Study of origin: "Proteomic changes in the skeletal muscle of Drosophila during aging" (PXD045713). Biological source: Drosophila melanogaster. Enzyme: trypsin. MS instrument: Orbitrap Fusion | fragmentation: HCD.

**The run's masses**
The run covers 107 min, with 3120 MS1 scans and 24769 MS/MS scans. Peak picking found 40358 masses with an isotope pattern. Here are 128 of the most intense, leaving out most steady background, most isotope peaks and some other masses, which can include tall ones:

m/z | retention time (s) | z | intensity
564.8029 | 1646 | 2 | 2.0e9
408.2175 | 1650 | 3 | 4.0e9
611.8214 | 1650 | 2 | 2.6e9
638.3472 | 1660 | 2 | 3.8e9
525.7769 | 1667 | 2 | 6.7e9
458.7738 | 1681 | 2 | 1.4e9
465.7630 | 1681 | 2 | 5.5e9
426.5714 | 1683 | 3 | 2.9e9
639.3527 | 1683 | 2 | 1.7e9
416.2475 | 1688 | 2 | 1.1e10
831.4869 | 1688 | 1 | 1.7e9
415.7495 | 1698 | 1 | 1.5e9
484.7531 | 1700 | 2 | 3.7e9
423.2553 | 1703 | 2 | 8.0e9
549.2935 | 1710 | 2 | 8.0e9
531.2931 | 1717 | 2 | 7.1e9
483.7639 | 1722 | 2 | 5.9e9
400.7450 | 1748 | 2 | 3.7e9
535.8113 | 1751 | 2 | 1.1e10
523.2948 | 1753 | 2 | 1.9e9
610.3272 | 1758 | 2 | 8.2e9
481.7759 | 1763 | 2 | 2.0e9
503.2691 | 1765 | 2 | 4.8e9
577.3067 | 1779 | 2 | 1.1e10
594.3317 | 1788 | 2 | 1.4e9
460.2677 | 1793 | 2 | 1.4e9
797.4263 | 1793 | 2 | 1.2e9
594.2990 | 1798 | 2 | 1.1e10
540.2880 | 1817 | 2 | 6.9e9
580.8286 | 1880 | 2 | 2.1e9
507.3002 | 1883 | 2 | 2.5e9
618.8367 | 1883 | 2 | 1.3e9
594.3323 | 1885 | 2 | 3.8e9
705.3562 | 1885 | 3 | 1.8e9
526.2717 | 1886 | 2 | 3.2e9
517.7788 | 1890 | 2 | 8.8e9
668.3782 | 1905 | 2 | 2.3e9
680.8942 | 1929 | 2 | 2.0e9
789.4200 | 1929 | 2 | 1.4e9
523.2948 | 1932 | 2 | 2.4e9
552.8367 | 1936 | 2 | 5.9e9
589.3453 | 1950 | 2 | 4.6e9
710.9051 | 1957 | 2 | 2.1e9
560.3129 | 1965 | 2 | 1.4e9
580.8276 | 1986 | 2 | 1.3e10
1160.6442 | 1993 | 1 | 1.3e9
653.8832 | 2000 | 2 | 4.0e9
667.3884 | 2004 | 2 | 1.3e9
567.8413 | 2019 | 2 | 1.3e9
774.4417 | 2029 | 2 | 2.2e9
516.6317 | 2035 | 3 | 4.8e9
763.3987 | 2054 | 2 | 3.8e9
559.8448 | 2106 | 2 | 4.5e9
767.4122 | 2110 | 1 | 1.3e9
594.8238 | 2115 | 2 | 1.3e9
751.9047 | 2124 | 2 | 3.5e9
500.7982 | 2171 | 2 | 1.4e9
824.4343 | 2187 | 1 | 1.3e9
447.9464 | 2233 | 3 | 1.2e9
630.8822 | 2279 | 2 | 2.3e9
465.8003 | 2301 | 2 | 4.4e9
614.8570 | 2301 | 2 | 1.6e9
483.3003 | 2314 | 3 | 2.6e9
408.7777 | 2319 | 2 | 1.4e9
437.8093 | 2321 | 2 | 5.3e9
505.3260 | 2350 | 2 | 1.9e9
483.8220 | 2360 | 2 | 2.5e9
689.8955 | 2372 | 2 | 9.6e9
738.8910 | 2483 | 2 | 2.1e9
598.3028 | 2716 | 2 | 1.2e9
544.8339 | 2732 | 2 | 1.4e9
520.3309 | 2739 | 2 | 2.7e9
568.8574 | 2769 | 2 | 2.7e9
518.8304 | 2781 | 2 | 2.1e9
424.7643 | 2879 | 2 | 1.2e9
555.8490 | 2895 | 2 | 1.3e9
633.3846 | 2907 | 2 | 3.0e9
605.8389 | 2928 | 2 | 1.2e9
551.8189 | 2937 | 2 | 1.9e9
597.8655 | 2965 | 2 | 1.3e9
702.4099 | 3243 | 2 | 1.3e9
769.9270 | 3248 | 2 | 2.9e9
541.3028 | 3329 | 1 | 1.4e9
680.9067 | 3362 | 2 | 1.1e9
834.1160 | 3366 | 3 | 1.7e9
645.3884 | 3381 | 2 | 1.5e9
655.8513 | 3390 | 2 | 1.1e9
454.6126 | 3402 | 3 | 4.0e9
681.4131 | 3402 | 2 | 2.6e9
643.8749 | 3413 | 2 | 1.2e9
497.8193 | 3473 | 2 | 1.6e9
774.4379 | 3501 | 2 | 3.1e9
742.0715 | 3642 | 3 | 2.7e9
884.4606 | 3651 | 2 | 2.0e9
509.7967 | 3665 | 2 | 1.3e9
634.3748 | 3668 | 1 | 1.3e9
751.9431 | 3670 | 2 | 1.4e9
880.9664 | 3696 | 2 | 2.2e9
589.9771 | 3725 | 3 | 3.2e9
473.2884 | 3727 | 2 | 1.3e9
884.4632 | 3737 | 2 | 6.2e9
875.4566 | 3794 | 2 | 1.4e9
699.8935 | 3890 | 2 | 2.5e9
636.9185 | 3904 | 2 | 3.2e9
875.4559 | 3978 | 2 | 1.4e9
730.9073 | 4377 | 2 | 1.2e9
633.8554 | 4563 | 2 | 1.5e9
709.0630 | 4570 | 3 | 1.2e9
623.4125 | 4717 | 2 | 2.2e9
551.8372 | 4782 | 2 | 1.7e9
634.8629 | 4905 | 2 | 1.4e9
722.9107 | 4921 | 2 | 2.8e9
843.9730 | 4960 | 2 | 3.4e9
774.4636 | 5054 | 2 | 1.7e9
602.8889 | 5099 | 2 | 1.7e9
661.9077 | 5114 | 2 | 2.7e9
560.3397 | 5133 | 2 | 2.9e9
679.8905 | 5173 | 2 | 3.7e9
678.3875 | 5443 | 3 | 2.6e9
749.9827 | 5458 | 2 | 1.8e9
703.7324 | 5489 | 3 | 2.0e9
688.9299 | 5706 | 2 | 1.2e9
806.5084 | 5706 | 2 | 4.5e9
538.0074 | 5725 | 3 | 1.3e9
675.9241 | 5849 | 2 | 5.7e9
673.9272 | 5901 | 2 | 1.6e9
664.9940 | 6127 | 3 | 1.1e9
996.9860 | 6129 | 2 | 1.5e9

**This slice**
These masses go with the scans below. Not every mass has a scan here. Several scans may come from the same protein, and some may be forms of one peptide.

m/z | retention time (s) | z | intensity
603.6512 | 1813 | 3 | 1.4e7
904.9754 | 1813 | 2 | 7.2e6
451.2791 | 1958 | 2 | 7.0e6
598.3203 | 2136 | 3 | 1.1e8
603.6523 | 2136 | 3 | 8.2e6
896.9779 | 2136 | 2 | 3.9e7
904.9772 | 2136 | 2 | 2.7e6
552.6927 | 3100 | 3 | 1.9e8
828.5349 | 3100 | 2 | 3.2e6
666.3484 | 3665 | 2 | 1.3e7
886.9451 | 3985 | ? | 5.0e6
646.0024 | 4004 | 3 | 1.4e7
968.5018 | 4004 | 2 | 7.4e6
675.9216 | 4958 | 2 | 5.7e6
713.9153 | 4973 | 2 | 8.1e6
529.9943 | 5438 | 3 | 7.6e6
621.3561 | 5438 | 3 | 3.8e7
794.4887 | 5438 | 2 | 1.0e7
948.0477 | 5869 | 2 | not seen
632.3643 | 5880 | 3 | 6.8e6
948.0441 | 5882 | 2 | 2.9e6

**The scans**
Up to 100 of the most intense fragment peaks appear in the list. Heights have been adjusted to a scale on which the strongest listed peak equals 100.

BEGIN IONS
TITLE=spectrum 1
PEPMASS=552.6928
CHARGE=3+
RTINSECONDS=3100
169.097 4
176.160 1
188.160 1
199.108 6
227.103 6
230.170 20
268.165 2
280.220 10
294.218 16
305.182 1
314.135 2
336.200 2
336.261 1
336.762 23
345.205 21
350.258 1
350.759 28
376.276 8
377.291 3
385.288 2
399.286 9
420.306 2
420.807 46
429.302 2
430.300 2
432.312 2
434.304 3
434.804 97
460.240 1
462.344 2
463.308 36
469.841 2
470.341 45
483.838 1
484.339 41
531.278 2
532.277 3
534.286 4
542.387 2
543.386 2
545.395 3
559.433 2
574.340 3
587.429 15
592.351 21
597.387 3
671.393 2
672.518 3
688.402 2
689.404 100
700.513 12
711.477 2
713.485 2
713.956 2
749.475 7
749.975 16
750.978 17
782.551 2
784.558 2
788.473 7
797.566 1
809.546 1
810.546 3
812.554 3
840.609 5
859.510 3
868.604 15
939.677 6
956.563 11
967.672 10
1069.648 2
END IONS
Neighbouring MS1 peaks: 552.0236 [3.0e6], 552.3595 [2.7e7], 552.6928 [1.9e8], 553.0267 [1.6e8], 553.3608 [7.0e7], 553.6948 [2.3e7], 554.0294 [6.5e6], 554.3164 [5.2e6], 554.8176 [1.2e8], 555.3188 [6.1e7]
Peak identities: 376.276: y1+ +K(+229.16), 463.308: y2+ +S, 592.351: y3+ +E, 689.404: y4+ +P, 345.205: y4++, 788.473: y5+ +V, 859.510: y6+ +A, 956.563: y7+ +P, 1069.648: y8+ +L, 587.429: b1+ +(+229.16)-K(+229.16), 294.218: b1++, 700.513: b2+ +L, 350.759: b2++, 797.566: b3+ +P, 399.286: b3++, 868.604: b4+ +A, 434.804: b4++, 967.672: b5+ +V, 484.339: b5++, 597.387: b7++ +PE, 574.340: y3-H2O+, 671.393: y4-H2O+, 336.200: y4-H2O++, 559.433: a1+, 672.518: a2+, 840.609: a4+, 939.677: a5+, 169.097: int PA, 199.108: int PE-CO, 227.103: int PE, 268.165: int PAV, 314.135: int PES, 230.170: tag ion
Matches:
- (+229.16)-K(+229.16)LPAVPESK(+229.16)	almost certain
From: Large ribosomal subunit protein uL30 (RpL7, P32100)

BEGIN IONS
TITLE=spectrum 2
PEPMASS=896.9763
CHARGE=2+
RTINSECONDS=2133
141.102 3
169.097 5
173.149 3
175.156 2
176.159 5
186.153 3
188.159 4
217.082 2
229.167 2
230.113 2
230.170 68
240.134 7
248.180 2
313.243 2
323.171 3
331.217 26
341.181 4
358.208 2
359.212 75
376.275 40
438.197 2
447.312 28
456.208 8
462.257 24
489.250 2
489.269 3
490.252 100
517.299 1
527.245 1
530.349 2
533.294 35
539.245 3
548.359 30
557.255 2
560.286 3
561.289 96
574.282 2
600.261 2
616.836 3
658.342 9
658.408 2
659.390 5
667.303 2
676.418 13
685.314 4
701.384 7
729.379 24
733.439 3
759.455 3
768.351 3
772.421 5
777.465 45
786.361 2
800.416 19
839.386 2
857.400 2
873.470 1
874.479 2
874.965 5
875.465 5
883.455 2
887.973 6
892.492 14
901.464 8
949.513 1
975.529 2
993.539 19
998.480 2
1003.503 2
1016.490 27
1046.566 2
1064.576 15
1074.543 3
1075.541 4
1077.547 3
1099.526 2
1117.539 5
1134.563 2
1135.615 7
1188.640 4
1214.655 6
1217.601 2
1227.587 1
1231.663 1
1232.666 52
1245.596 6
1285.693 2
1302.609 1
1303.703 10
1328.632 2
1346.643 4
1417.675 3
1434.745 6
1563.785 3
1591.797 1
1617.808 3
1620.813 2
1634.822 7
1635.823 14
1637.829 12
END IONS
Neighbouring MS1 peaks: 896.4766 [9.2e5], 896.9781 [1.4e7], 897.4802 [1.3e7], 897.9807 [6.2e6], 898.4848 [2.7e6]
Peak identities: 376.275: y1+ +K(+229.16), 447.312: y2+ +A, 548.359: y3+ +T, 676.418: y4+ +Q, 777.465: y5+ +T, 892.492: y6+ +D, 993.539: y7+ +T, 1064.576: y8+ +A, 1135.615: y9+ +A, 1232.666: y10+ +P, 616.836: y10++, 1303.703: y11+ +A, 1434.745: y12+ +M, 359.212: b1+ +(+229.16)-E, 490.252: b2+ +M, 561.289: b3+ +A, 658.342: b4+ +P, 729.379: b5+ +A, 800.416: b6+ +A, 901.464: b7+ +T, 1016.490: b8+ +D, 1117.539: b9+ +T, 1245.596: b10+ +Q, 1346.643: b11+ +T, 1417.675: b12+ +A, 530.349: y3-H2O+, 658.408: y4-H2O+, 659.390: y4-NH3+, 759.455: y5-H2O+, 874.479: y6-H2O+, 875.465: y6-NH3+, 975.529: y7-H2O+, 1046.566: y8-H2O+, 1214.655: y10-H2O+, 1285.693: y11-H2O+, 883.455: b7-H2O+, 998.480: b8-H2O+, 1099.526: b9-H2O+, 1227.587: b10-H2O+, 1328.632: b11-H2O+, 331.217: a1+, 462.257: a2+, 533.294: a3+, 701.384: a5+, 772.421: a6+, 873.470: a7+, 1217.601: a10+, 887.973: prec-H2O++, 141.102: int AP-CO, 169.097: int AP, 217.082: int TD, 230.113: int TQ, 240.134: int APA, 341.181: int PAAT, 456.208: int PAATD, 557.255: int PAATDT, 230.170: tag ion
Matches:
- (+229.16)-EMAPAATDTQTAK(+229.16)	almost certain
From: NADP-retinol dehydrogenase (CG30491;CG30495, Q7JUS1)

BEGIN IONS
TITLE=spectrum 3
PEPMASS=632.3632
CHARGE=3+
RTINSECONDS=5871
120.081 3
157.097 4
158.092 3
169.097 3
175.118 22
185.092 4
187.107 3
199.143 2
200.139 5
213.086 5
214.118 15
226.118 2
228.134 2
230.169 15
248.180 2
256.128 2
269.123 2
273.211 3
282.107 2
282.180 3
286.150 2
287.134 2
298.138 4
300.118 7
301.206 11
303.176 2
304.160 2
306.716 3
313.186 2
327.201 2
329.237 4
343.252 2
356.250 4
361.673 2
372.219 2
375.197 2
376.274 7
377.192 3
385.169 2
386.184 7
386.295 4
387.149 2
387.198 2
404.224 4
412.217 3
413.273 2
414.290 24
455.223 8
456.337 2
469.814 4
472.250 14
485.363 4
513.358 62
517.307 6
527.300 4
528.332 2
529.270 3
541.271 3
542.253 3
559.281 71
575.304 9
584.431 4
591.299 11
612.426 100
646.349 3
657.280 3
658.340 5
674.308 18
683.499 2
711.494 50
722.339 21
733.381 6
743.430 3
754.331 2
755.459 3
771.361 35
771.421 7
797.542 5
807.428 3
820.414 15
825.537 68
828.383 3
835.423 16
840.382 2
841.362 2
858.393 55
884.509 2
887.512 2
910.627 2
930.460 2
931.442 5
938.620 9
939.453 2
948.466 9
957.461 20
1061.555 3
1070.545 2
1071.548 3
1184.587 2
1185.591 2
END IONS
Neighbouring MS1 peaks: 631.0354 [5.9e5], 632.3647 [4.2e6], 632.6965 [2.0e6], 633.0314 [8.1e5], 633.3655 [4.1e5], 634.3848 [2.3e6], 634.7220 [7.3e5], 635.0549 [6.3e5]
Peak identities: 175.118: y1+ +R, 304.160: y2+ +E, 375.197: y3+ +A, 472.250: y4+ +P, 559.281: y5+ +S, 674.308: y6+ +D, 771.361: y7+ +P, 386.184: y7++, 858.393: y8+ +S, 957.461: y9+ +V, 1070.545: y10+ +L, 1184.587: y11+ +N, 301.206: b1+ +(+229.16)-A, 414.290: b2+ +I, 513.358: b3+ +V, 612.426: b4+ +V, 711.494: b5+ +V, 825.537: b6+ +N, 938.620: b7+ +L, 158.092: y1-NH3+, 286.150: y2-H2O+, 287.134: y2-NH3+, 455.223: y4-NH3+, 541.271: y5-H2O+, 542.253: y5-NH3+, 657.280: y6-NH3+, 754.331: y7-NH3+, 840.382: y8-H2O+, 841.362: y8-NH3+, 939.453: y9-H2O+, 273.211: a1+, 386.295: a2+, 485.363: a3+, 584.431: a4+, 683.499: a5+, 797.542: a6+, 910.627: a7+, 157.097: int SP-CO, 169.097: int PA, 185.092: int SP, 187.107: int VS, 199.143: int VV, 200.139: int NL-CO, 213.086: int PD, 214.118: int VN, 228.134: int NL, 256.128: int SPA, 282.107: int SPD-H2O, 298.138: int PAE, 300.118: int SPD, 313.186: int VVN, 327.201: int VNL, 385.169: int SPAE, 387.149: int SPDS, 230.169: tag ion
Matches:
- (+229.16)-AIVVVNLVSPDSPAER	almost certain
From: 26S proteasome non-ATPase regulatory subunit 9 (CG9588, Q9VFS8)

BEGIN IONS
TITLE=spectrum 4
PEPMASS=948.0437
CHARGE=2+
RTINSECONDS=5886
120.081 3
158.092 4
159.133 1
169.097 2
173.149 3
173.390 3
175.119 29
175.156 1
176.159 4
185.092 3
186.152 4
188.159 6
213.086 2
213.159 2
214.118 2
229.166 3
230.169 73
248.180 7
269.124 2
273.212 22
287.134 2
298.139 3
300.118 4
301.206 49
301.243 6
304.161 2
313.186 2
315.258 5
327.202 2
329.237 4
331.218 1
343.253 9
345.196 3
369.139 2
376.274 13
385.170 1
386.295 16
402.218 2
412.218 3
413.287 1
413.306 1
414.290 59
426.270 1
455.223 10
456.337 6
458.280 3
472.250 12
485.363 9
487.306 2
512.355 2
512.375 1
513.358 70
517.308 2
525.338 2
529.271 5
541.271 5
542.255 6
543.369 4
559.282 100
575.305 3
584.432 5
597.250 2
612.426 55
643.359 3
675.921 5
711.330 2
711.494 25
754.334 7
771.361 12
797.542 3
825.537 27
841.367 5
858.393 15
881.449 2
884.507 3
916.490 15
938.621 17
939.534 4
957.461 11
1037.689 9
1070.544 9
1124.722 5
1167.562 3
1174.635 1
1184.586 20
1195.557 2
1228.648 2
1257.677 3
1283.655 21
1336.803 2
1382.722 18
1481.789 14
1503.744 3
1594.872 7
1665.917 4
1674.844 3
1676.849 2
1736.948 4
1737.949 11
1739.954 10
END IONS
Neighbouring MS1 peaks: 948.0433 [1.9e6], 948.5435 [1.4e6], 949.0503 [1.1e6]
The same neutral mass as scan 3, at another charge and at about the same time. Shared peaks include that scan's y2+, y4+, y5+, y7+, y8+, y9+, y10+ and y11+.
Peak identities: 175.119: y1+ +R, 304.161: y2+ +E, 472.250: y4+ +PA, 559.282: y5+ +S, 771.361: y7+ +PD, 858.393: y8+ +S, 957.461: y9+ +V, 1070.544: y10+ +L, 1184.586: y11+ +N, 1283.655: y12+ +V, 1382.722: y13+ +V, 1481.789: y14+ +V, 1594.872: y15+ +I, 301.206: b1+ +(+229.16)-A, 414.290: b2+ +I, 513.358: b3+ +V, 612.426: b4+ +V, 711.494: b5+ +V, 825.537: b6+ +N, 938.621: b7+ +L, 1037.689: b8+ +V, 1124.722: b9+ +S, 1336.803: b11+ +PD, 158.092: y1-NH3+, 287.134: y2-NH3+, 455.223: y4-NH3+, 541.271: y5-H2O+, 542.255: y5-NH3+, 754.334: y7-NH3+, 841.367: y8-NH3+, 1167.562: y11-NH3+, 273.212: a1+, 386.295: a2+, 485.363: a3+, 584.432: a4+, 797.542: a6+, 939.534: prec-NH3++, 169.097: int PA, 185.092: int SP, 213.086: int PD, 213.159: int IV, 214.118: int VN, 298.139: int PAE, 300.118: int SPD, 313.186: int VVN, 327.202: int VNL, 385.170: int SPAE, 426.270: int VVNL, 597.250: int PDSPAE, 230.169: tag ion
Matches:
- (+229.16)-AIVVVNLVSPDSPAER	almost certain
From: 26S proteasome non-ATPase regulatory subunit 9 (CG9588, Q9VFS8)

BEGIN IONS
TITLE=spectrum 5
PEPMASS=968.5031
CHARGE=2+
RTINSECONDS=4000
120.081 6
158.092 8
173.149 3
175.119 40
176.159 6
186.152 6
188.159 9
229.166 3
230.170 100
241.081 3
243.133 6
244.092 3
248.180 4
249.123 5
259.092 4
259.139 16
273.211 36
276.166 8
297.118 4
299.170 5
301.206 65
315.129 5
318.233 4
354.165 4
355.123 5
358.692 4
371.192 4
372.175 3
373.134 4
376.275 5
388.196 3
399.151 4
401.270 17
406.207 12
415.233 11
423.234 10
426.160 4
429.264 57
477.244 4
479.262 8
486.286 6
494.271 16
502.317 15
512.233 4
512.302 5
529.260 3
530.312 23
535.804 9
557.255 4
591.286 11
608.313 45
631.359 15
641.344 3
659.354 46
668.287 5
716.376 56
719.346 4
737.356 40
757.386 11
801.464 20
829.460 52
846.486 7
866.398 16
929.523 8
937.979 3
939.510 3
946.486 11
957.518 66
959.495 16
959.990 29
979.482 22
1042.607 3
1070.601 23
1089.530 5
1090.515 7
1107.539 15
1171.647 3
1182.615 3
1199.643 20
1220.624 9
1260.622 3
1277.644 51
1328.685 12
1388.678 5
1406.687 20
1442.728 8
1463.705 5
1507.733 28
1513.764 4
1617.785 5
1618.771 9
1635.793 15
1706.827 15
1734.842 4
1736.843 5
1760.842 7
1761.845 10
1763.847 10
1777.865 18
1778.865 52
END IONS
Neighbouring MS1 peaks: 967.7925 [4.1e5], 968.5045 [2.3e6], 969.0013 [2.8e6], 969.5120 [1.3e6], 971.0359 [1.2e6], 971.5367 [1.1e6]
Peak identities: 175.119: y1+ +R, 276.166: y2+ +T, 423.234: y3+ +F, 494.271: y4+ +A, 608.313: y5+ +N, 737.356: y6+ +E, 866.398: y7+ +E, 979.482: y8+ +L, 1107.539: y9+ +Q, 1220.624: y10+ +L, 1277.644: y11+ +G, 1406.687: y12+ +E, 1507.733: y13+ +T, 1635.793: y14+ +Q, 301.206: b1+ +(+229.16)-A, 429.264: b2+ +Q, 530.312: b3+ +T, 659.354: b4+ +E, 716.376: b5+ +G, 829.460: b6+ +L, 957.518: b7+ +Q, 1070.601: b8+ +L, 1199.643: b9+ +E, 1328.685: b10+ +E, 1442.728: b11+ +N, 1513.764: b12+ +A, 158.092: y1-NH3+, 259.139: y2-NH3+, 406.207: y3-NH3+, 477.244: y4-NH3+, 591.286: y5-NH3+, 719.346: y6-H2O+, 1089.530: y9-H2O+, 1090.515: y9-NH3+, 1260.622: y11-NH3+, 1388.678: y12-H2O+, 1617.785: y14-H2O+, 1618.771: y14-NH3+, 512.302: b3-H2O+, 641.344: b4-H2O+, 939.510: b7-H2O+, 1182.615: b9-NH3+, 273.211: a1+, 401.270: a2+, 502.317: a3+, 631.359: a4+, 801.464: a6+, 929.523: a7+, 1042.607: a8+, 1171.647: a9+, 959.495: prec-H2O++, 959.990: prec-NH3++, 241.081: int EE-H2O, 243.133: int LE, 244.092: int EN, 249.123: int FT, 259.092: int EE, 297.118: int ENA-H2O, 299.170: int GLQ, 315.129: int ENA, 354.165: int LEE-H2O, 355.123: int EEN-H2O, 371.192: int QLE, 372.175: int LEE, 373.134: int EEN, 120.081: imm F, 230.170: tag ion
Matches:
- (+229.16)-AQTEGLQLEENAFTR	almost certain
From: RuvB-like helicase 1 (pont, Q9VH07)

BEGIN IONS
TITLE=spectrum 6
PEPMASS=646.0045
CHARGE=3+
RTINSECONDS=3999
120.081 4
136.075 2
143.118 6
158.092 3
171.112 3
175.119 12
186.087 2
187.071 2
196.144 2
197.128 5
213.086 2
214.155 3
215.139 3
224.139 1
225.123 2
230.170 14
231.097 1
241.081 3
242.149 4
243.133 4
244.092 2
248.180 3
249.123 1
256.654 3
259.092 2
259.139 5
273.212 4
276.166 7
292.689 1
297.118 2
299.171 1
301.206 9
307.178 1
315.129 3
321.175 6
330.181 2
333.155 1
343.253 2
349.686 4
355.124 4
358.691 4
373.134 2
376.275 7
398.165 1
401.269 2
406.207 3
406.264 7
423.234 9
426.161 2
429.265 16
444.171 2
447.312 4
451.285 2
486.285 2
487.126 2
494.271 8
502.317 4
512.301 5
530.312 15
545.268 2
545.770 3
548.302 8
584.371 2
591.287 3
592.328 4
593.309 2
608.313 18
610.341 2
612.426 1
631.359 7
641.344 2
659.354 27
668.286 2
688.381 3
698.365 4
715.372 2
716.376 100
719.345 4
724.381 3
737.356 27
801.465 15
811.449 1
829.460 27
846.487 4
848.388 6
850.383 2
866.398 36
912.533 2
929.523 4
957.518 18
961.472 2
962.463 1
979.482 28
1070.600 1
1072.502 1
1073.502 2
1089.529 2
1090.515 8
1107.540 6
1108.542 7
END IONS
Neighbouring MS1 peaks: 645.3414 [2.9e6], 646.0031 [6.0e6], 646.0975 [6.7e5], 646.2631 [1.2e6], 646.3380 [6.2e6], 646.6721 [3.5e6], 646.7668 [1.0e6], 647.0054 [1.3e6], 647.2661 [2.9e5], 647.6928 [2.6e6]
Same neutral mass as scan 5, in a different charge state and at about the same time. Recurring here: that scan's y2+, y3+, y4+, y5+, y6+, y7+, y8+ and y9+.
Peak identities: 175.119: y1+ +R, 276.166: y2+ +T, 423.234: y3+ +F, 494.271: y4+ +A, 608.313: y5+ +N, 737.356: y6+ +E, 866.398: y7+ +E, 979.482: y8+ +L, 1107.540: y9+ +Q, 301.206: b1+ +(+229.16)-A, 429.265: b2+ +Q, 530.312: b3+ +T, 659.354: b4+ +E, 716.376: b5+ +G, 829.460: b6+ +L, 957.518: b7+ +Q, 1070.600: b8+ +L, 158.092: y1-NH3+, 259.139: y2-NH3+, 406.207: y3-NH3+, 591.287: y5-NH3+, 719.345: y6-H2O+, 848.388: y7-H2O+, 961.472: y8-H2O+, 962.463: y8-NH3+, 1089.529: y9-H2O+, 1090.515: y9-NH3+, 545.268: y9-H2O++, 512.301: b3-H2O+, 641.344: b4-H2O+, 698.365: b5-H2O+, 811.449: b6-H2O+, 273.212: a1+, 401.269: a2+, 502.317: a3+, 631.359: a4+, 688.381: a5+, 801.465: a6+, 929.523: a7+, 143.118: int GL-CO, 171.112: int GL, 186.087: int NA, 187.071: int EG, 213.086: int TE-H2O, 214.155: int LQ-CO, 215.139: int LE-CO, 225.123: int LE-H2O, 231.097: int TE, 241.081: int EE-H2O, 242.149: int LQ, 243.133: int LE, 244.092: int EN, 249.123: int FT, 259.092: int EE, 297.118: int ENA-H2O, 299.171: int GLQ, 315.129: int ENA, 333.155: int NAF, 355.124: int EEN-H2O, 373.134: int EEN, 444.171: int EENA, 120.081: imm F, 230.170: tag ion, 1108.542: y9+ iso1
Matches:
- (+229.16)-AQTEGLQLEENAFTR	almost certain
From: RuvB-like helicase 1 (pont, Q9VH07)

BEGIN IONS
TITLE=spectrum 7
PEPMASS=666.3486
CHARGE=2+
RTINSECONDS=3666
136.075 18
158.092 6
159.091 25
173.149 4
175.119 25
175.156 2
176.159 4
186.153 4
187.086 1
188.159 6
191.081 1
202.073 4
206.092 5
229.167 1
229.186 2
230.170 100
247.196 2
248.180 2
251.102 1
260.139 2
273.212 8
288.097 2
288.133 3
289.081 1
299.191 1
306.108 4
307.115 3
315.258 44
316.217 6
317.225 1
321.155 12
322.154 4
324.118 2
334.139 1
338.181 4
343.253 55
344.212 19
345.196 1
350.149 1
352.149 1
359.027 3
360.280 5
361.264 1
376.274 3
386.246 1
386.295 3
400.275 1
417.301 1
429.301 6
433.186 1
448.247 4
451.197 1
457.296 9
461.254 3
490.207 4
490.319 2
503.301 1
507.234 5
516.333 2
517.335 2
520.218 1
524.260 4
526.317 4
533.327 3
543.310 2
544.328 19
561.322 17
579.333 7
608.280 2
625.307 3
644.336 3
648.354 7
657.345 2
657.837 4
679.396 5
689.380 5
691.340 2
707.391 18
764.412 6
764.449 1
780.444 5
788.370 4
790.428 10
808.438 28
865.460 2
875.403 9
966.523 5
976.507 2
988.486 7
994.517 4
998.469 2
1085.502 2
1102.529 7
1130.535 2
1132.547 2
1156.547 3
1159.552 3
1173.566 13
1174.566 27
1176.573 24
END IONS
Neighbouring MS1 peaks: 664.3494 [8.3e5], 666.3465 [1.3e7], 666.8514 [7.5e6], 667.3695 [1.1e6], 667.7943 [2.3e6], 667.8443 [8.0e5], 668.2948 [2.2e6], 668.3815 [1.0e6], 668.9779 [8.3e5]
Peak identities: 175.119: y1+ +R, 338.181: y2+ +Y, 524.260: y3+ +W, 625.307: y4+ +T, 788.370: y5+ +Y, 875.403: y6+ +S, 988.486: y7+ +L, 344.212: b1+ +(+229.16)-N, 457.296: b2+ +L, 544.328: b3+ +S, 707.391: b4+ +Y, 808.438: b5+ +T, 994.517: b6+ +W, 158.092: y1-NH3+, 321.155: y2-NH3+, 507.234: y3-NH3+, 608.280: y4-NH3+, 526.317: b3-H2O+, 689.380: b4-H2O+, 790.428: b5-H2O+, 976.507: b6-H2O+, 316.217: a1+, 429.301: a2+, 516.333: a3+, 679.396: a4+, 780.444: a5+, 966.523: a6+, 657.345: prec-H2O++, 657.837: prec-NH3++, 334.139: int SYT-H2O, 352.149: int SYT, 433.186: int YTW-H2O, 451.197: int YTW, 136.075: imm Y, 159.091: imm W, 230.170: tag ion
Matches:
- (+229.16)-NLSYTWYR	almost certain
From: Intermembrane lipid transfer protein Vps13 (Vps13, A1Z713)

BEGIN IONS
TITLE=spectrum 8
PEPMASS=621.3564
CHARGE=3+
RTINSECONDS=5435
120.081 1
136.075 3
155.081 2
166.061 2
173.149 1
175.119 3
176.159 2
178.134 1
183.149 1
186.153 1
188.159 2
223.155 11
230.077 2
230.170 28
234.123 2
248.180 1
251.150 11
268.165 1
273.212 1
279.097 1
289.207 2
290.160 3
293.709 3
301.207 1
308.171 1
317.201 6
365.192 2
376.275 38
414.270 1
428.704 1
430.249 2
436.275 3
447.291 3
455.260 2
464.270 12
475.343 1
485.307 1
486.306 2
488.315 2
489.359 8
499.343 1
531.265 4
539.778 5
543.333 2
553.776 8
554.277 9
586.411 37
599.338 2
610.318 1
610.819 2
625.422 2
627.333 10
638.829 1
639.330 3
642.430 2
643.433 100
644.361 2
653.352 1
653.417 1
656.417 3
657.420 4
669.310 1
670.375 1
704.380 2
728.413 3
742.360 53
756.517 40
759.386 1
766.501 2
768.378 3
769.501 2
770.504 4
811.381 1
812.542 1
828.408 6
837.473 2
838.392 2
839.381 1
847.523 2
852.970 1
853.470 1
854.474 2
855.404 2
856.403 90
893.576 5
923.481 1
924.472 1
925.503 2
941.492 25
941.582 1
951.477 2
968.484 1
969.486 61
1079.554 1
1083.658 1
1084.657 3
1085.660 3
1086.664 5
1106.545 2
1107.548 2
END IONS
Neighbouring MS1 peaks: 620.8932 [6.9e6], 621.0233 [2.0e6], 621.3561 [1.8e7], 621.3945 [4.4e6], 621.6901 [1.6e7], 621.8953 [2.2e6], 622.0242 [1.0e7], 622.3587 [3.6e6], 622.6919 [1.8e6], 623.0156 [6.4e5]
Peak identities: 376.275: y1+ +K(+229.16), 489.359: y2+ +L, 586.411: y3+ +P, 293.709: y3++, 643.433: y4+ +G, 756.517: y5+ +L, 893.576: y6+ +H, 447.291: y6++, 317.201: b1+ +(+229.16)-S, 464.270: b2+ +F, 627.333: b3+ +Y, 742.360: b4+ +D, 856.403: b5+ +N, 969.486: b6+ +L, 1106.545: b7+ +H, 553.776: b7++, 610.318: b8++ +L, 638.829: b9++ +G, 625.422: y4-H2O+, 838.392: b5-H2O+, 839.381: b5-NH3+, 951.477: b6-H2O+, 289.207: a1+, 436.275: a2+, 599.338: a3+, 828.408: a5+, 941.492: a6+, 155.081: int GP, 223.155: int LH-CO, 230.077: int DN, 251.150: int LH, 268.165: int LGP, 279.097: int YD, 308.171: int HLG, 365.192: int NLH, 120.081: imm F, 136.075: imm Y, 230.170: tag ion, 554.277: b7++ iso1, 610.819: b8++ iso1, 1107.548: b7+ iso1
Matches:
- (+229.16)-SFYDNLHLGPLK(+229.16)	almost certain
From: Intermembrane lipid transfer protein Vps13 (Vps13, A1Z713)

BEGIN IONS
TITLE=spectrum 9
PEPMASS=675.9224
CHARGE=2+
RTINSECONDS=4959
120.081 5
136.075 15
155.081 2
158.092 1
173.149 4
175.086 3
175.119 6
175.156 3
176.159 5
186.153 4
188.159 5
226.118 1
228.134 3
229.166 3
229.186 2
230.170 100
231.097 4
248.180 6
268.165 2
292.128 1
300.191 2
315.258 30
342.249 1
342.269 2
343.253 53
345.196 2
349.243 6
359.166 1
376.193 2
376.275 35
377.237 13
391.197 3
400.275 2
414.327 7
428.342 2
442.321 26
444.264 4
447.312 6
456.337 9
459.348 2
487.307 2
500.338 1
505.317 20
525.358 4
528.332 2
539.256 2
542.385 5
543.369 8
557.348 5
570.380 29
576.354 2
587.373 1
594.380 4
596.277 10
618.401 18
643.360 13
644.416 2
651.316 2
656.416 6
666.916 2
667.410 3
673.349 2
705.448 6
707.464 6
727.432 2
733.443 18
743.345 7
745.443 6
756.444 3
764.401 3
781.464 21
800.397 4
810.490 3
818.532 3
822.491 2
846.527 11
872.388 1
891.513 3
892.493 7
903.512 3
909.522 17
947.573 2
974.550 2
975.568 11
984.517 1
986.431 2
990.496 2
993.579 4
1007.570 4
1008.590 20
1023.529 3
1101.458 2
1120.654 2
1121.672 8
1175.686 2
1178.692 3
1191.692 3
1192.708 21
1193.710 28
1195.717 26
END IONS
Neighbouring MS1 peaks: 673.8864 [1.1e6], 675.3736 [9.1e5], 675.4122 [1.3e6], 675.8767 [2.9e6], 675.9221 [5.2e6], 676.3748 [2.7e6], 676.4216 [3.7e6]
Peak identities: 376.275: y1+ +K(+229.16), 505.317: y2+ +E, 618.401: y3+ +L, 781.464: y4+ +Y, 909.522: y5+ +Q, 1008.590: y6+ +V, 343.253: b1+ +(+229.16)-L, 442.321: b2+ +V, 570.380: b3+ +Q, 733.443: b4+ +Y, 846.527: b5+ +L, 975.568: b6+ +E, 487.307: y2-H2O+, 891.513: y5-H2O+, 892.493: y5-NH3+, 315.258: a1+, 414.327: a2+, 542.385: a3+, 705.448: a4+, 818.532: a5+, 947.573: a6+, 666.916: prec-H2O++, 667.410: prec-NH3++, 228.134: int VQ, 292.128: int QY, 391.197: int VQY, 136.075: imm Y, 230.170: tag ion
Matches:
- (+229.16)-LVQYLEK(+229.16)	almost certain
From: Intermembrane lipid transfer protein Vps13 (Vps13, A1Z713)
Likely interfering peptide: (+229.16)-LGQDLFAK(+229.16) (2+), giving 400.275: b2+, 447.312: y2+, 528.332: b3+, 594.380: y3+, 643.360: b4+, 707.464: y4+, 756.444: b5+, 822.491: y5+, 903.512: b6+, 974.550: b7+, 1007.570: y7+

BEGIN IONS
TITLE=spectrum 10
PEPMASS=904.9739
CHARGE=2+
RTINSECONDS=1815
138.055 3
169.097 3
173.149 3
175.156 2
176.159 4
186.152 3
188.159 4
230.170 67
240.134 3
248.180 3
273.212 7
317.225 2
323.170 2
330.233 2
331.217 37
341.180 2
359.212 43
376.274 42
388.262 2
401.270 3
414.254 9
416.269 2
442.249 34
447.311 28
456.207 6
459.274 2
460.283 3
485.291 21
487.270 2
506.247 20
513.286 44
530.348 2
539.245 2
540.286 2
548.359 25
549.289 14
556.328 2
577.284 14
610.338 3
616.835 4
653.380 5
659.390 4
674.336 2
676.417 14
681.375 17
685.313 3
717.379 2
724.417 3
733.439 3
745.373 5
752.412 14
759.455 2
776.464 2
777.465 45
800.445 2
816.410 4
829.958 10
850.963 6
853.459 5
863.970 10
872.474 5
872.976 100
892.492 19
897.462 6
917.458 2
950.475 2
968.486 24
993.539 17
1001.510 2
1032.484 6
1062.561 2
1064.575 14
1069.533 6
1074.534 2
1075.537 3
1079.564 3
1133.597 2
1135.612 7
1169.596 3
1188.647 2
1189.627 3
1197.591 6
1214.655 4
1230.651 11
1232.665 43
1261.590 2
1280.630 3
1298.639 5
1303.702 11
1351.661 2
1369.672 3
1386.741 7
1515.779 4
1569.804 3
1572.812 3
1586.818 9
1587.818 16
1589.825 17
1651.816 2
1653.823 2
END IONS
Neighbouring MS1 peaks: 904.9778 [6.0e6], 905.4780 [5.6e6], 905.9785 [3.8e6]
Relative to scan 2, the neutral mass is about 16.00 Da heavier. Recurring here: that scan's y5+, y6+, y7+, y8+, y9+, y10+, y10++ and y11+. Shifted by that mass: that scan's b2+ to 506.247, b3+ to 577.284, b4+ to 674.336, b5+ to 745.373, b6+ to 816.410.
Peak identities: 376.274: y1+ +K(+229.16), 447.311: y2+ +A, 548.359: y3+ +T, 676.417: y4+ +Q, 777.465: y5+ +T, 892.492: y6+ +D, 993.539: y7+ +T, 1064.575: y8+ +A, 1135.612: y9+ +A, 1232.665: y10+ +P, 616.835: y10++, 1303.702: y11+ +A, 359.212: b1+ +(+229.16)-E, 506.247: b2+ +M(+15.99), 577.284: b3+ +A, 674.336: b4+ +P, 745.373: b5+ +A, 816.410: b6+ +A, 917.458: b7+ +T, 1032.484: b8+ +D, 1261.590: b10+ +TQ, 530.348: y3-H2O+, 659.390: y4-NH3+, 759.455: y5-H2O+, 1214.655: y10-H2O+, 1386.741: y12-CH4SO+, 442.249: b2-CH4SO+, 513.286: b3-CH4SO+, 610.338: b4-CH4SO+, 681.375: b5-CH4SO+, 752.412: b6-CH4SO+, 853.459: b7-CH4SO+, 968.486: b8-CH4SO+, 1069.533: b9-CH4SO+, 1197.591: b10-CH4SO+, 1298.639: b11-CH4SO+, 1369.672: b12-CH4SO+, 331.217: a1+, 549.289: a3+, 717.379: a5+, 872.976: prec-CH4SO++, 169.097: int AP, 240.134: int APA, 341.180: int PAAT, 456.207: int PAATD, 230.170: tag ion
Matches:
- (+229.16)-EM(+15.99)APAATDTQTAK(+229.16)	almost certain
From: NADP-retinol dehydrogenase (CG30491;CG30495, Q7JUS1)

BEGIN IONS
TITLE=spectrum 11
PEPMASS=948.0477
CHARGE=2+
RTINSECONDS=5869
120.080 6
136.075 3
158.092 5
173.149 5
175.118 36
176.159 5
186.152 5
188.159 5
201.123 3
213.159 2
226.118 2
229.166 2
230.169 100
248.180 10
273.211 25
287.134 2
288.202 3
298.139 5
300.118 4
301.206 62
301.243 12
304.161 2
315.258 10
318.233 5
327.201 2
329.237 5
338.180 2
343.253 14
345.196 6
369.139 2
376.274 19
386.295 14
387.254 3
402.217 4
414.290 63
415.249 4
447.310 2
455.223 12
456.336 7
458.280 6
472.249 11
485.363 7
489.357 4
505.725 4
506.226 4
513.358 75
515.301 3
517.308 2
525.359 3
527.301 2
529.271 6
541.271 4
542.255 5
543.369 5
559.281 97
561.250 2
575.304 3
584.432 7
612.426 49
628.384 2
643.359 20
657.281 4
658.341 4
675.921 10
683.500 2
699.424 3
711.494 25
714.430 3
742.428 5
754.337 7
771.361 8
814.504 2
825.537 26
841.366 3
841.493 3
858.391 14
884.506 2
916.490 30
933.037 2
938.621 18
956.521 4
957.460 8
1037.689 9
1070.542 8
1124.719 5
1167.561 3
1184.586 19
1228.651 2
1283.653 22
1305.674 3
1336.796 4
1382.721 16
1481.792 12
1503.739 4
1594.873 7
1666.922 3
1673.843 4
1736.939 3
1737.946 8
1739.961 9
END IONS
The same precursor as scan 4 and at about the same time. The peaks in common include that scan's y8+, y9+, y10+, y11+, y12+, y13+, y14+ and y15+.
Peak identities: 175.118: y1+ +R, 304.161: y2+ +E, 472.249: y4+ +PA, 559.281: y5+ +S, 771.361: y7+ +PD, 858.391: y8+ +S, 957.460: y9+ +V, 1070.542: y10+ +L, 1184.586: y11+ +N, 1283.653: y12+ +V, 1382.721: y13+ +V, 1481.792: y14+ +V, 1594.873: y15+ +I, 301.206: b1+ +(+229.16)-A, 414.290: b2+ +I, 513.358: b3+ +V, 612.426: b4+ +V, 711.494: b5+ +V, 825.537: b6+ +N, 938.621: b7+ +L, 1037.689: b8+ +V, 1124.719: b9+ +S, 1336.796: b11+ +PD, 158.092: y1-NH3+, 287.134: y2-NH3+, 455.223: y4-NH3+, 541.271: y5-H2O+, 542.255: y5-NH3+, 657.281: y6-NH3+, 754.337: y7-NH3+, 841.366: y8-NH3+, 1167.561: y11-NH3+, 273.211: a1+, 386.295: a2+, 485.363: a3+, 584.432: a4+, 683.500: a5+, 213.159: int IV, 298.139: int PAE, 300.118: int SPD, 327.201: int VNL, 230.169: tag ion
Matches:
- (+229.16)-AIVVVNLVSPDSPAER	highly likely
From: 26S proteasome non-ATPase regulatory subunit 9 (CG9588, Q9VFS8)

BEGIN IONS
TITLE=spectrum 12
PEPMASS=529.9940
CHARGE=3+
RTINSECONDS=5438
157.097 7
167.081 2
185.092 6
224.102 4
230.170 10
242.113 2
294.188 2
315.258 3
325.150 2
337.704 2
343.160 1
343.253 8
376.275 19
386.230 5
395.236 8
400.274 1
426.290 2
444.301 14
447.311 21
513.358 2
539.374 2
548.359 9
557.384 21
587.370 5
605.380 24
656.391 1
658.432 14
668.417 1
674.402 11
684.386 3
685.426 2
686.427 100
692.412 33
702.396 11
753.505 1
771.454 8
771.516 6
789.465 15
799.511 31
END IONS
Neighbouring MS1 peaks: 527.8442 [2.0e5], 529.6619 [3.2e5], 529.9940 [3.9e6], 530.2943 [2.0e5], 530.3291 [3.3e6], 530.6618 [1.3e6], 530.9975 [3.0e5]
Peak identities: 376.275: y1+ +K(+229.16), 447.311: y2+ +A, 548.359: y3+ +T, 605.380: y4+ +G, 692.412: y5+ +S, 789.465: y6+ +P, 395.236: y6++, 343.253: b1+ +(+229.16)-L, 444.301: b2+ +T, 557.384: b3+ +L, 686.427: b4+ +E, 799.511: b5+ +L, 587.370: y4-H2O+, 294.188: y4-H2O++, 674.402: y5-H2O+, 337.704: y5-H2O++, 771.454: y6-H2O+, 386.230: y6-H2O++, 426.290: b2-H2O+, 539.374: b3-H2O+, 668.417: b4-H2O+, 315.258: a1+, 658.432: a4+, 771.516: a5+, 157.097: int PS-CO, 167.081: int PS-H2O, 185.092: int PS, 224.102: int PSG-H2O, 242.113: int PSG, 343.160: int PSGT, 230.170: tag ion
Matches:
- (+229.16)-LTLELPSGTAK(+229.16)	almost certain
From: Leukotriene A(4) hydrolase (pepCG10602, Q9VJ39)

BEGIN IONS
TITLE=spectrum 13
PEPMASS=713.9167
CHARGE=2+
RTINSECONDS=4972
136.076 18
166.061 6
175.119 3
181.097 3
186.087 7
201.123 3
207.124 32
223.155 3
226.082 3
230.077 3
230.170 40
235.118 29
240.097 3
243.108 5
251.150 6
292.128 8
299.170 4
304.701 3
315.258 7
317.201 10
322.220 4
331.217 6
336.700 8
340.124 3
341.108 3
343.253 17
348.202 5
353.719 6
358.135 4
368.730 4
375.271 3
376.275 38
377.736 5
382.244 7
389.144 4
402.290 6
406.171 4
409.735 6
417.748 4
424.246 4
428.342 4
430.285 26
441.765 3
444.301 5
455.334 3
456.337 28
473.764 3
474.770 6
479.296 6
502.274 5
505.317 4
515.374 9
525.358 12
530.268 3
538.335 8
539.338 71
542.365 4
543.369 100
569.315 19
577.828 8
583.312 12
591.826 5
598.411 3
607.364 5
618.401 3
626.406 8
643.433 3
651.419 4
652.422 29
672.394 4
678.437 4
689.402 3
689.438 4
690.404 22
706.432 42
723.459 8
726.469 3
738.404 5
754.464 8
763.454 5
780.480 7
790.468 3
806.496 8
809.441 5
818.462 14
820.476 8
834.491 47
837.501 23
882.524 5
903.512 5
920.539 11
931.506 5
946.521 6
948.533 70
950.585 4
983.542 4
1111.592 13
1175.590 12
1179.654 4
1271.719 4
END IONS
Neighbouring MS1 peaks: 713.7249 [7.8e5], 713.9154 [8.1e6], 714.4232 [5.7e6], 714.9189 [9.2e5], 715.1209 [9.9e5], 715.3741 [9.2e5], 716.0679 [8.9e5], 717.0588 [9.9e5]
Peak identities: 376.275: y1+ +K(+229.16), 505.317: y2+ +E, 618.401: y3+ +L, 689.438: y4+ +A, 820.476: y5+ +M, 983.542: y6+ +Y, 331.217: b1+ +(+229.16)-T, 444.301: b2+ +I, 607.364: b3+ +Y, 738.404: b4+ +M, 809.441: b5+ +A, 136.076: imm Y, 230.170: tag ion
Matches:
- (+229.16)-TIYMALEK(+229.16)	highly likely
From: IP09210p (anon-WO0118547.713, Q9VP86)

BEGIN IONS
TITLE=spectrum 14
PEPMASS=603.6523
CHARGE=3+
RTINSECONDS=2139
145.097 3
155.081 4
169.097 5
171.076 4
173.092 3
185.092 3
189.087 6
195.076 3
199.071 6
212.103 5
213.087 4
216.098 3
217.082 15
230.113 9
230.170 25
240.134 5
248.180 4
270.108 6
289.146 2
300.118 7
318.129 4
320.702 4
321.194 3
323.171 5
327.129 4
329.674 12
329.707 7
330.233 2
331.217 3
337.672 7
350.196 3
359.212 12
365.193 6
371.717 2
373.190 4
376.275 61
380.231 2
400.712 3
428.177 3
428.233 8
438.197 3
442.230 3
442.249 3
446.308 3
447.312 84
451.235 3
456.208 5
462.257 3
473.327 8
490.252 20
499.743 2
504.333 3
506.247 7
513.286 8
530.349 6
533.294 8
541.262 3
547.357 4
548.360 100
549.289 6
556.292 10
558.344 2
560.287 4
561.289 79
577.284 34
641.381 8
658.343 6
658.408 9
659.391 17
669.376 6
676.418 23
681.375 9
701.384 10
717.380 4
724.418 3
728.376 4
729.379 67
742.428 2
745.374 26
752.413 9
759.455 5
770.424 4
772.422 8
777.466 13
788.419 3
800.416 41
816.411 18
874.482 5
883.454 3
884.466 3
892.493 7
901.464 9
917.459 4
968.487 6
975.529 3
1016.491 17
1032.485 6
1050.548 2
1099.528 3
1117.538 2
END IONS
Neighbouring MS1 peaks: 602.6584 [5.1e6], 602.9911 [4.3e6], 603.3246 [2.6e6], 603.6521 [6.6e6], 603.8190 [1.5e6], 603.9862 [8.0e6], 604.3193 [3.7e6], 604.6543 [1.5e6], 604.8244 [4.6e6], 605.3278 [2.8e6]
The same neutral mass as scan 10, at another charge, but 5 min later. Recurring here: that scan's b7+, b8+, y1+, y2+, y3+, y4+, y5+ and y6+.
Peak identities: 376.275: y1+ +K(+229.16), 447.312: y2+ +A, 548.360: y3+ +T, 676.418: y4+ +Q, 777.466: y5+ +T, 892.493: y6+ +D, 359.212: b1+ +(+229.16)-E, 506.247: b2+ +M(+15.99), 577.284: b3+ +A, 745.374: b5+ +PA, 816.411: b6+ +A, 917.459: b7+ +T, 1032.485: b8+ +D, 530.349: y3-H2O+, 658.408: y4-H2O+, 659.391: y4-NH3+, 329.707: y4-H2O++, 759.455: y5-H2O+, 380.231: y5-H2O++, 874.482: y6-H2O+, 975.529: y7-H2O+, 442.249: b2-CH4SO+, 513.286: b3-CH4SO+, 681.375: b5-CH4SO+, 752.413: b6-CH4SO+, 968.487: b8-CH4SO+, 331.217: a1+, 549.289: a3+, 717.380: a5+, 788.419: a6+, 145.097: int AT-CO, 155.081: int AT-H2O, 169.097: int AP, 173.092: int AT, 189.087: int TD-CO, 199.071: int TD-H2O, 212.103: int TQ-H2O, 217.082: int TD, 230.113: int TQ, 240.134: int APA, 300.118: int TDT-H2O, 318.129: int TDT, 456.208: int PAATD, 230.170: tag ion
Matches:
- (+229.16)-EM(+15.99)APAATDTQTAK(+229.16)	almost certain
From: NADP-retinol dehydrogenase (CG30491;CG30495, Q7JUS1)

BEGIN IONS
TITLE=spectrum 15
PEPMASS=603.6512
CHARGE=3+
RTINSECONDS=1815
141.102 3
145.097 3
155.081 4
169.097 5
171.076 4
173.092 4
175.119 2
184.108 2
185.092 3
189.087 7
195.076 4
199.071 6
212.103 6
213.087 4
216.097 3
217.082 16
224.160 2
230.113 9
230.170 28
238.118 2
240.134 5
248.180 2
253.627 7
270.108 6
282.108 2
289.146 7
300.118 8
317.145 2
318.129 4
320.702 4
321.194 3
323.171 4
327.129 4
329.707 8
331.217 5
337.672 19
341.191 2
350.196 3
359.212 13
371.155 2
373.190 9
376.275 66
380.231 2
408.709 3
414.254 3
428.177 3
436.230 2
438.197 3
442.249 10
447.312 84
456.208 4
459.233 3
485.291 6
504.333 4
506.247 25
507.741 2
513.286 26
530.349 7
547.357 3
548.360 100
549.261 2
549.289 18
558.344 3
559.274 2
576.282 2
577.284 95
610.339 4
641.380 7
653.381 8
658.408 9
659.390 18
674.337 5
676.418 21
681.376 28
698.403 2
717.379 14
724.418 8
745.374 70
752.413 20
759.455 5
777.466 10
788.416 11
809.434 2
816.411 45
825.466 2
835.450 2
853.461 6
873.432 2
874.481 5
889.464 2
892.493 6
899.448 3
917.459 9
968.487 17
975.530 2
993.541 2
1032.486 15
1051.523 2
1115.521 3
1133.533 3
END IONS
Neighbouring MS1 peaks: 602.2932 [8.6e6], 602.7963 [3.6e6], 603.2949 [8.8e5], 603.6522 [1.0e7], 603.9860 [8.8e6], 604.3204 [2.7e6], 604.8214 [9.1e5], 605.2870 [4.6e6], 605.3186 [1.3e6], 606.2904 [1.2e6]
Same neutral mass as scan 10, in a different charge state and at about the same time. Recurring here: scan 10's b8+, y1+, y2+, y3+, y4+, y5+, y6+ and y7+.
Peak identities: 376.275: y1+ +K(+229.16), 447.312: y2+ +A, 224.160: y2++, 548.360: y3+ +T, 676.418: y4+ +Q, 777.466: y5+ +T, 892.493: y6+ +D, 993.541: y7+ +T, 359.212: b1+ +(+229.16)-E, 506.247: b2+ +M(+15.99), 577.284: b3+ +A, 674.337: b4+ +P, 745.374: b5+ +A, 816.411: b6+ +A, 917.459: b7+ +T, 1032.486: b8+ +D, 1133.533: b9+ +T, 530.349: y3-H2O+, 658.408: y4-H2O+, 659.390: y4-NH3+, 329.707: y4-H2O++, 759.455: y5-H2O+, 380.231: y5-H2O++, 874.481: y6-H2O+, 975.530: y7-H2O+, 442.249: b2-CH4SO+, 513.286: b3-CH4SO+, 559.274: b3-H2O+, 610.339: b4-CH4SO+, 681.376: b5-CH4SO+, 752.413: b6-CH4SO+, 853.461: b7-CH4SO+, 899.448: b7-H2O+, 968.487: b8-CH4SO+, 1115.521: b9-H2O+, 331.217: a1+, 549.289: a3+, 717.379: a5+, 788.416: a6+, 889.464: a7+, 141.102: int AP-CO, 145.097: int AT-CO, 155.081: int AT-H2O, 169.097: int AP, 173.092: int AT, 189.087: int TD-CO, 199.071: int TD-H2O, 212.103: int TQ-H2O, 217.082: int TD, 230.113: int TQ, 240.134: int APA, 300.118: int TDT-H2O, 318.129: int TDT, 456.208: int PAATD, 230.170: tag ion
Matches:
- (+229.16)-EM(+15.99)APAATDTQTAK(+229.16)	almost certain
From: NADP-retinol dehydrogenase (CG30491;CG30495, Q7JUS1)

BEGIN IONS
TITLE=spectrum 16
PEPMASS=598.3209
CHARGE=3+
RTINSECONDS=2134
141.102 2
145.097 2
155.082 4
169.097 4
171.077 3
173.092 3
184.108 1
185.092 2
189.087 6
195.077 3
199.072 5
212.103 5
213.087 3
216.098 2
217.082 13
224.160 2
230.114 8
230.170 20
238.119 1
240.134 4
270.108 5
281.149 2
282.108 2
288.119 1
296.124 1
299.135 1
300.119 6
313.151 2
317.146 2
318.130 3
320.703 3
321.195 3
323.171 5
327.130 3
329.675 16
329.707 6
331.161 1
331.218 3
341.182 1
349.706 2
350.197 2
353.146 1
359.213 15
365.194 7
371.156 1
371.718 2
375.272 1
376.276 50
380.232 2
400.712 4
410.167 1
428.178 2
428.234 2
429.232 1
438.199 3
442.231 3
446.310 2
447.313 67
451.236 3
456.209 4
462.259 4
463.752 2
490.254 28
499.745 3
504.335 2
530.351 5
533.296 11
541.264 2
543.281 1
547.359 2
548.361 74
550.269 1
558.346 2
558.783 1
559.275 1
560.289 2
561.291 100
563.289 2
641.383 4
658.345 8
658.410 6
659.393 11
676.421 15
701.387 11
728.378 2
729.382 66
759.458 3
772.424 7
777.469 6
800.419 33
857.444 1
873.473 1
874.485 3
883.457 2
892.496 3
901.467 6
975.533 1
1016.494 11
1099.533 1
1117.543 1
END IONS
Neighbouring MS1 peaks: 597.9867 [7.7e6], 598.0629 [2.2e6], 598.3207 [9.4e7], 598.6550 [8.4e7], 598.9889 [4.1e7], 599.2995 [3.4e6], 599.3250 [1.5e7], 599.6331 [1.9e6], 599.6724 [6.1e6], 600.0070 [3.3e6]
The same neutral mass as scan 2, at another charge and at about the same time. Shared peaks include that scan's b8+, b9+, y1+, y2+, y3+, y4+, y5+ and y6+.
Peak identities: 376.276: y1+ +K(+229.16), 447.313: y2+ +A, 224.160: y2++, 548.361: y3+ +T, 676.421: y4+ +Q, 777.469: y5+ +T, 892.496: y6+ +D, 359.213: b1+ +(+229.16)-E, 490.254: b2+ +M, 561.291: b3+ +A, 658.345: b4+ +P, 729.382: b5+ +A, 800.419: b6+ +A, 901.467: b7+ +T, 1016.494: b8+ +D, 1117.543: b9+ +T, 530.351: y3-H2O+, 658.410: y4-H2O+, 659.393: y4-NH3+, 329.707: y4-H2O++, 759.458: y5-H2O+, 380.232: y5-H2O++, 874.485: y6-H2O+, 975.533: y7-H2O+, 543.281: b3-H2O+, 883.457: b7-H2O+, 1099.533: b9-H2O+, 331.218: a1+, 462.259: a2+, 533.296: a3+, 701.387: a5+, 772.424: a6+, 873.473: a7+, 141.102: int AP-CO, 145.097: int AT-CO, 155.082: int AT-H2O, 169.097: int AP, 173.092: int AT, 189.087: int TD-CO, 199.072: int TD-H2O, 212.103: int TQ-H2O, 217.082: int TD, 230.114: int TQ, 240.134: int APA, 270.108: int ATD-H2O, 288.119: int ATD, 300.119: int TDT-H2O, 313.151: int TQT-H2O, 318.130: int TDT, 331.161: int TQT, 341.182: int PAAT, 456.209: int PAATD, 230.170: tag ion
Matches:
- (+229.16)-EMAPAATDTQTAK(+229.16)	almost certain
From: NADP-retinol dehydrogenase (CG30491;CG30495, Q7JUS1)

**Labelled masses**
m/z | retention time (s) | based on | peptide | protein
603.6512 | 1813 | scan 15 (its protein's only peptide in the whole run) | (+229.16)-EM(+15.99)APAATDTQTAK(+229.16) | NADP-retinol dehydrogenase (Q7JUS1) (rests on one peptide)
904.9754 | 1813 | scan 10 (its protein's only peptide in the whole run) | (+229.16)-EM(+15.99)APAATDTQTAK(+229.16) | NADP-retinol dehydrogenase (Q7JUS1) (rests on one peptide)
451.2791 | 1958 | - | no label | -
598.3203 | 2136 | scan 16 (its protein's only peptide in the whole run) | (+229.16)-EMAPAATDTQTAK(+229.16) | NADP-retinol dehydrogenase (Q7JUS1) (rests on one peptide)
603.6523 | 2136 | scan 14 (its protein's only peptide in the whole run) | (+229.16)-EM(+15.99)APAATDTQTAK(+229.16) | NADP-retinol dehydrogenase (Q7JUS1) (rests on one peptide)
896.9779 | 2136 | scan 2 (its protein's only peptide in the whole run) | (+229.16)-EMAPAATDTQTAK(+229.16) | NADP-retinol dehydrogenase (Q7JUS1) (rests on one peptide)
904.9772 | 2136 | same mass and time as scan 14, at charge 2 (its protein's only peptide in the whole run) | (+229.16)-EM(+15.99)APAATDTQTAK(+229.16) | NADP-retinol dehydrogenase (Q7JUS1) (rests on one peptide)
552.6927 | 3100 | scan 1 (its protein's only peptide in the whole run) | (+229.16)-K(+229.16)LPAVPESK(+229.16) | RpL7 (rests on one peptide)
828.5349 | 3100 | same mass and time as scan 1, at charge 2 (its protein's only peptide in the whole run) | (+229.16)-K(+229.16)LPAVPESK(+229.16) | RpL7 (rests on one peptide)
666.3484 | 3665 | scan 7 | (+229.16)-NLSYTWYR | Vps13
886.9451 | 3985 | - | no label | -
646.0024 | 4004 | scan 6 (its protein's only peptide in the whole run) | (+229.16)-AQTEGLQLEENAFTR | pont (rests on one peptide)
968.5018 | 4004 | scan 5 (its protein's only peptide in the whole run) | (+229.16)-AQTEGLQLEENAFTR | pont (rests on one peptide)
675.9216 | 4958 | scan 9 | (+229.16)-LVQYLEK(+229.16) | Vps13
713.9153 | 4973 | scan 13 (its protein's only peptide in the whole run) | (+229.16)-TIYMALEK(+229.16) | IP09210p (Q9VP86) (rests on one peptide)
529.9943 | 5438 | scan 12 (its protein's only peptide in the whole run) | (+229.16)-LTLELPSGTAK(+229.16) | Leukotriene A(4) hydrolase (Q9VJ39) (rests on one peptide)
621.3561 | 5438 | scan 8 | (+229.16)-SFYDNLHLGPLK(+229.16) | Vps13
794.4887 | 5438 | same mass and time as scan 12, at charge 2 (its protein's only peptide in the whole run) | (+229.16)-LTLELPSGTAK(+229.16) | Leukotriene A(4) hydrolase (Q9VJ39) (rests on one peptide)
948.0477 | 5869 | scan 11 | (+229.16)-AIVVVNLVSPDSPAER | CG9588
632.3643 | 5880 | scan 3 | (+229.16)-AIVVVNLVSPDSPAER | CG9588
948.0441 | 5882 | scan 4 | (+229.16)-AIVVVNLVSPDSPAER | CG9588

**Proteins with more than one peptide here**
- Scans 7, 8 and 9: 3 peptides of Intermembrane lipid transfer protein Vps13 (Vps13, A1Z713). These scans cover residues 1352-1359, 2299-2305 and 2905-2916 of its 3321 residues.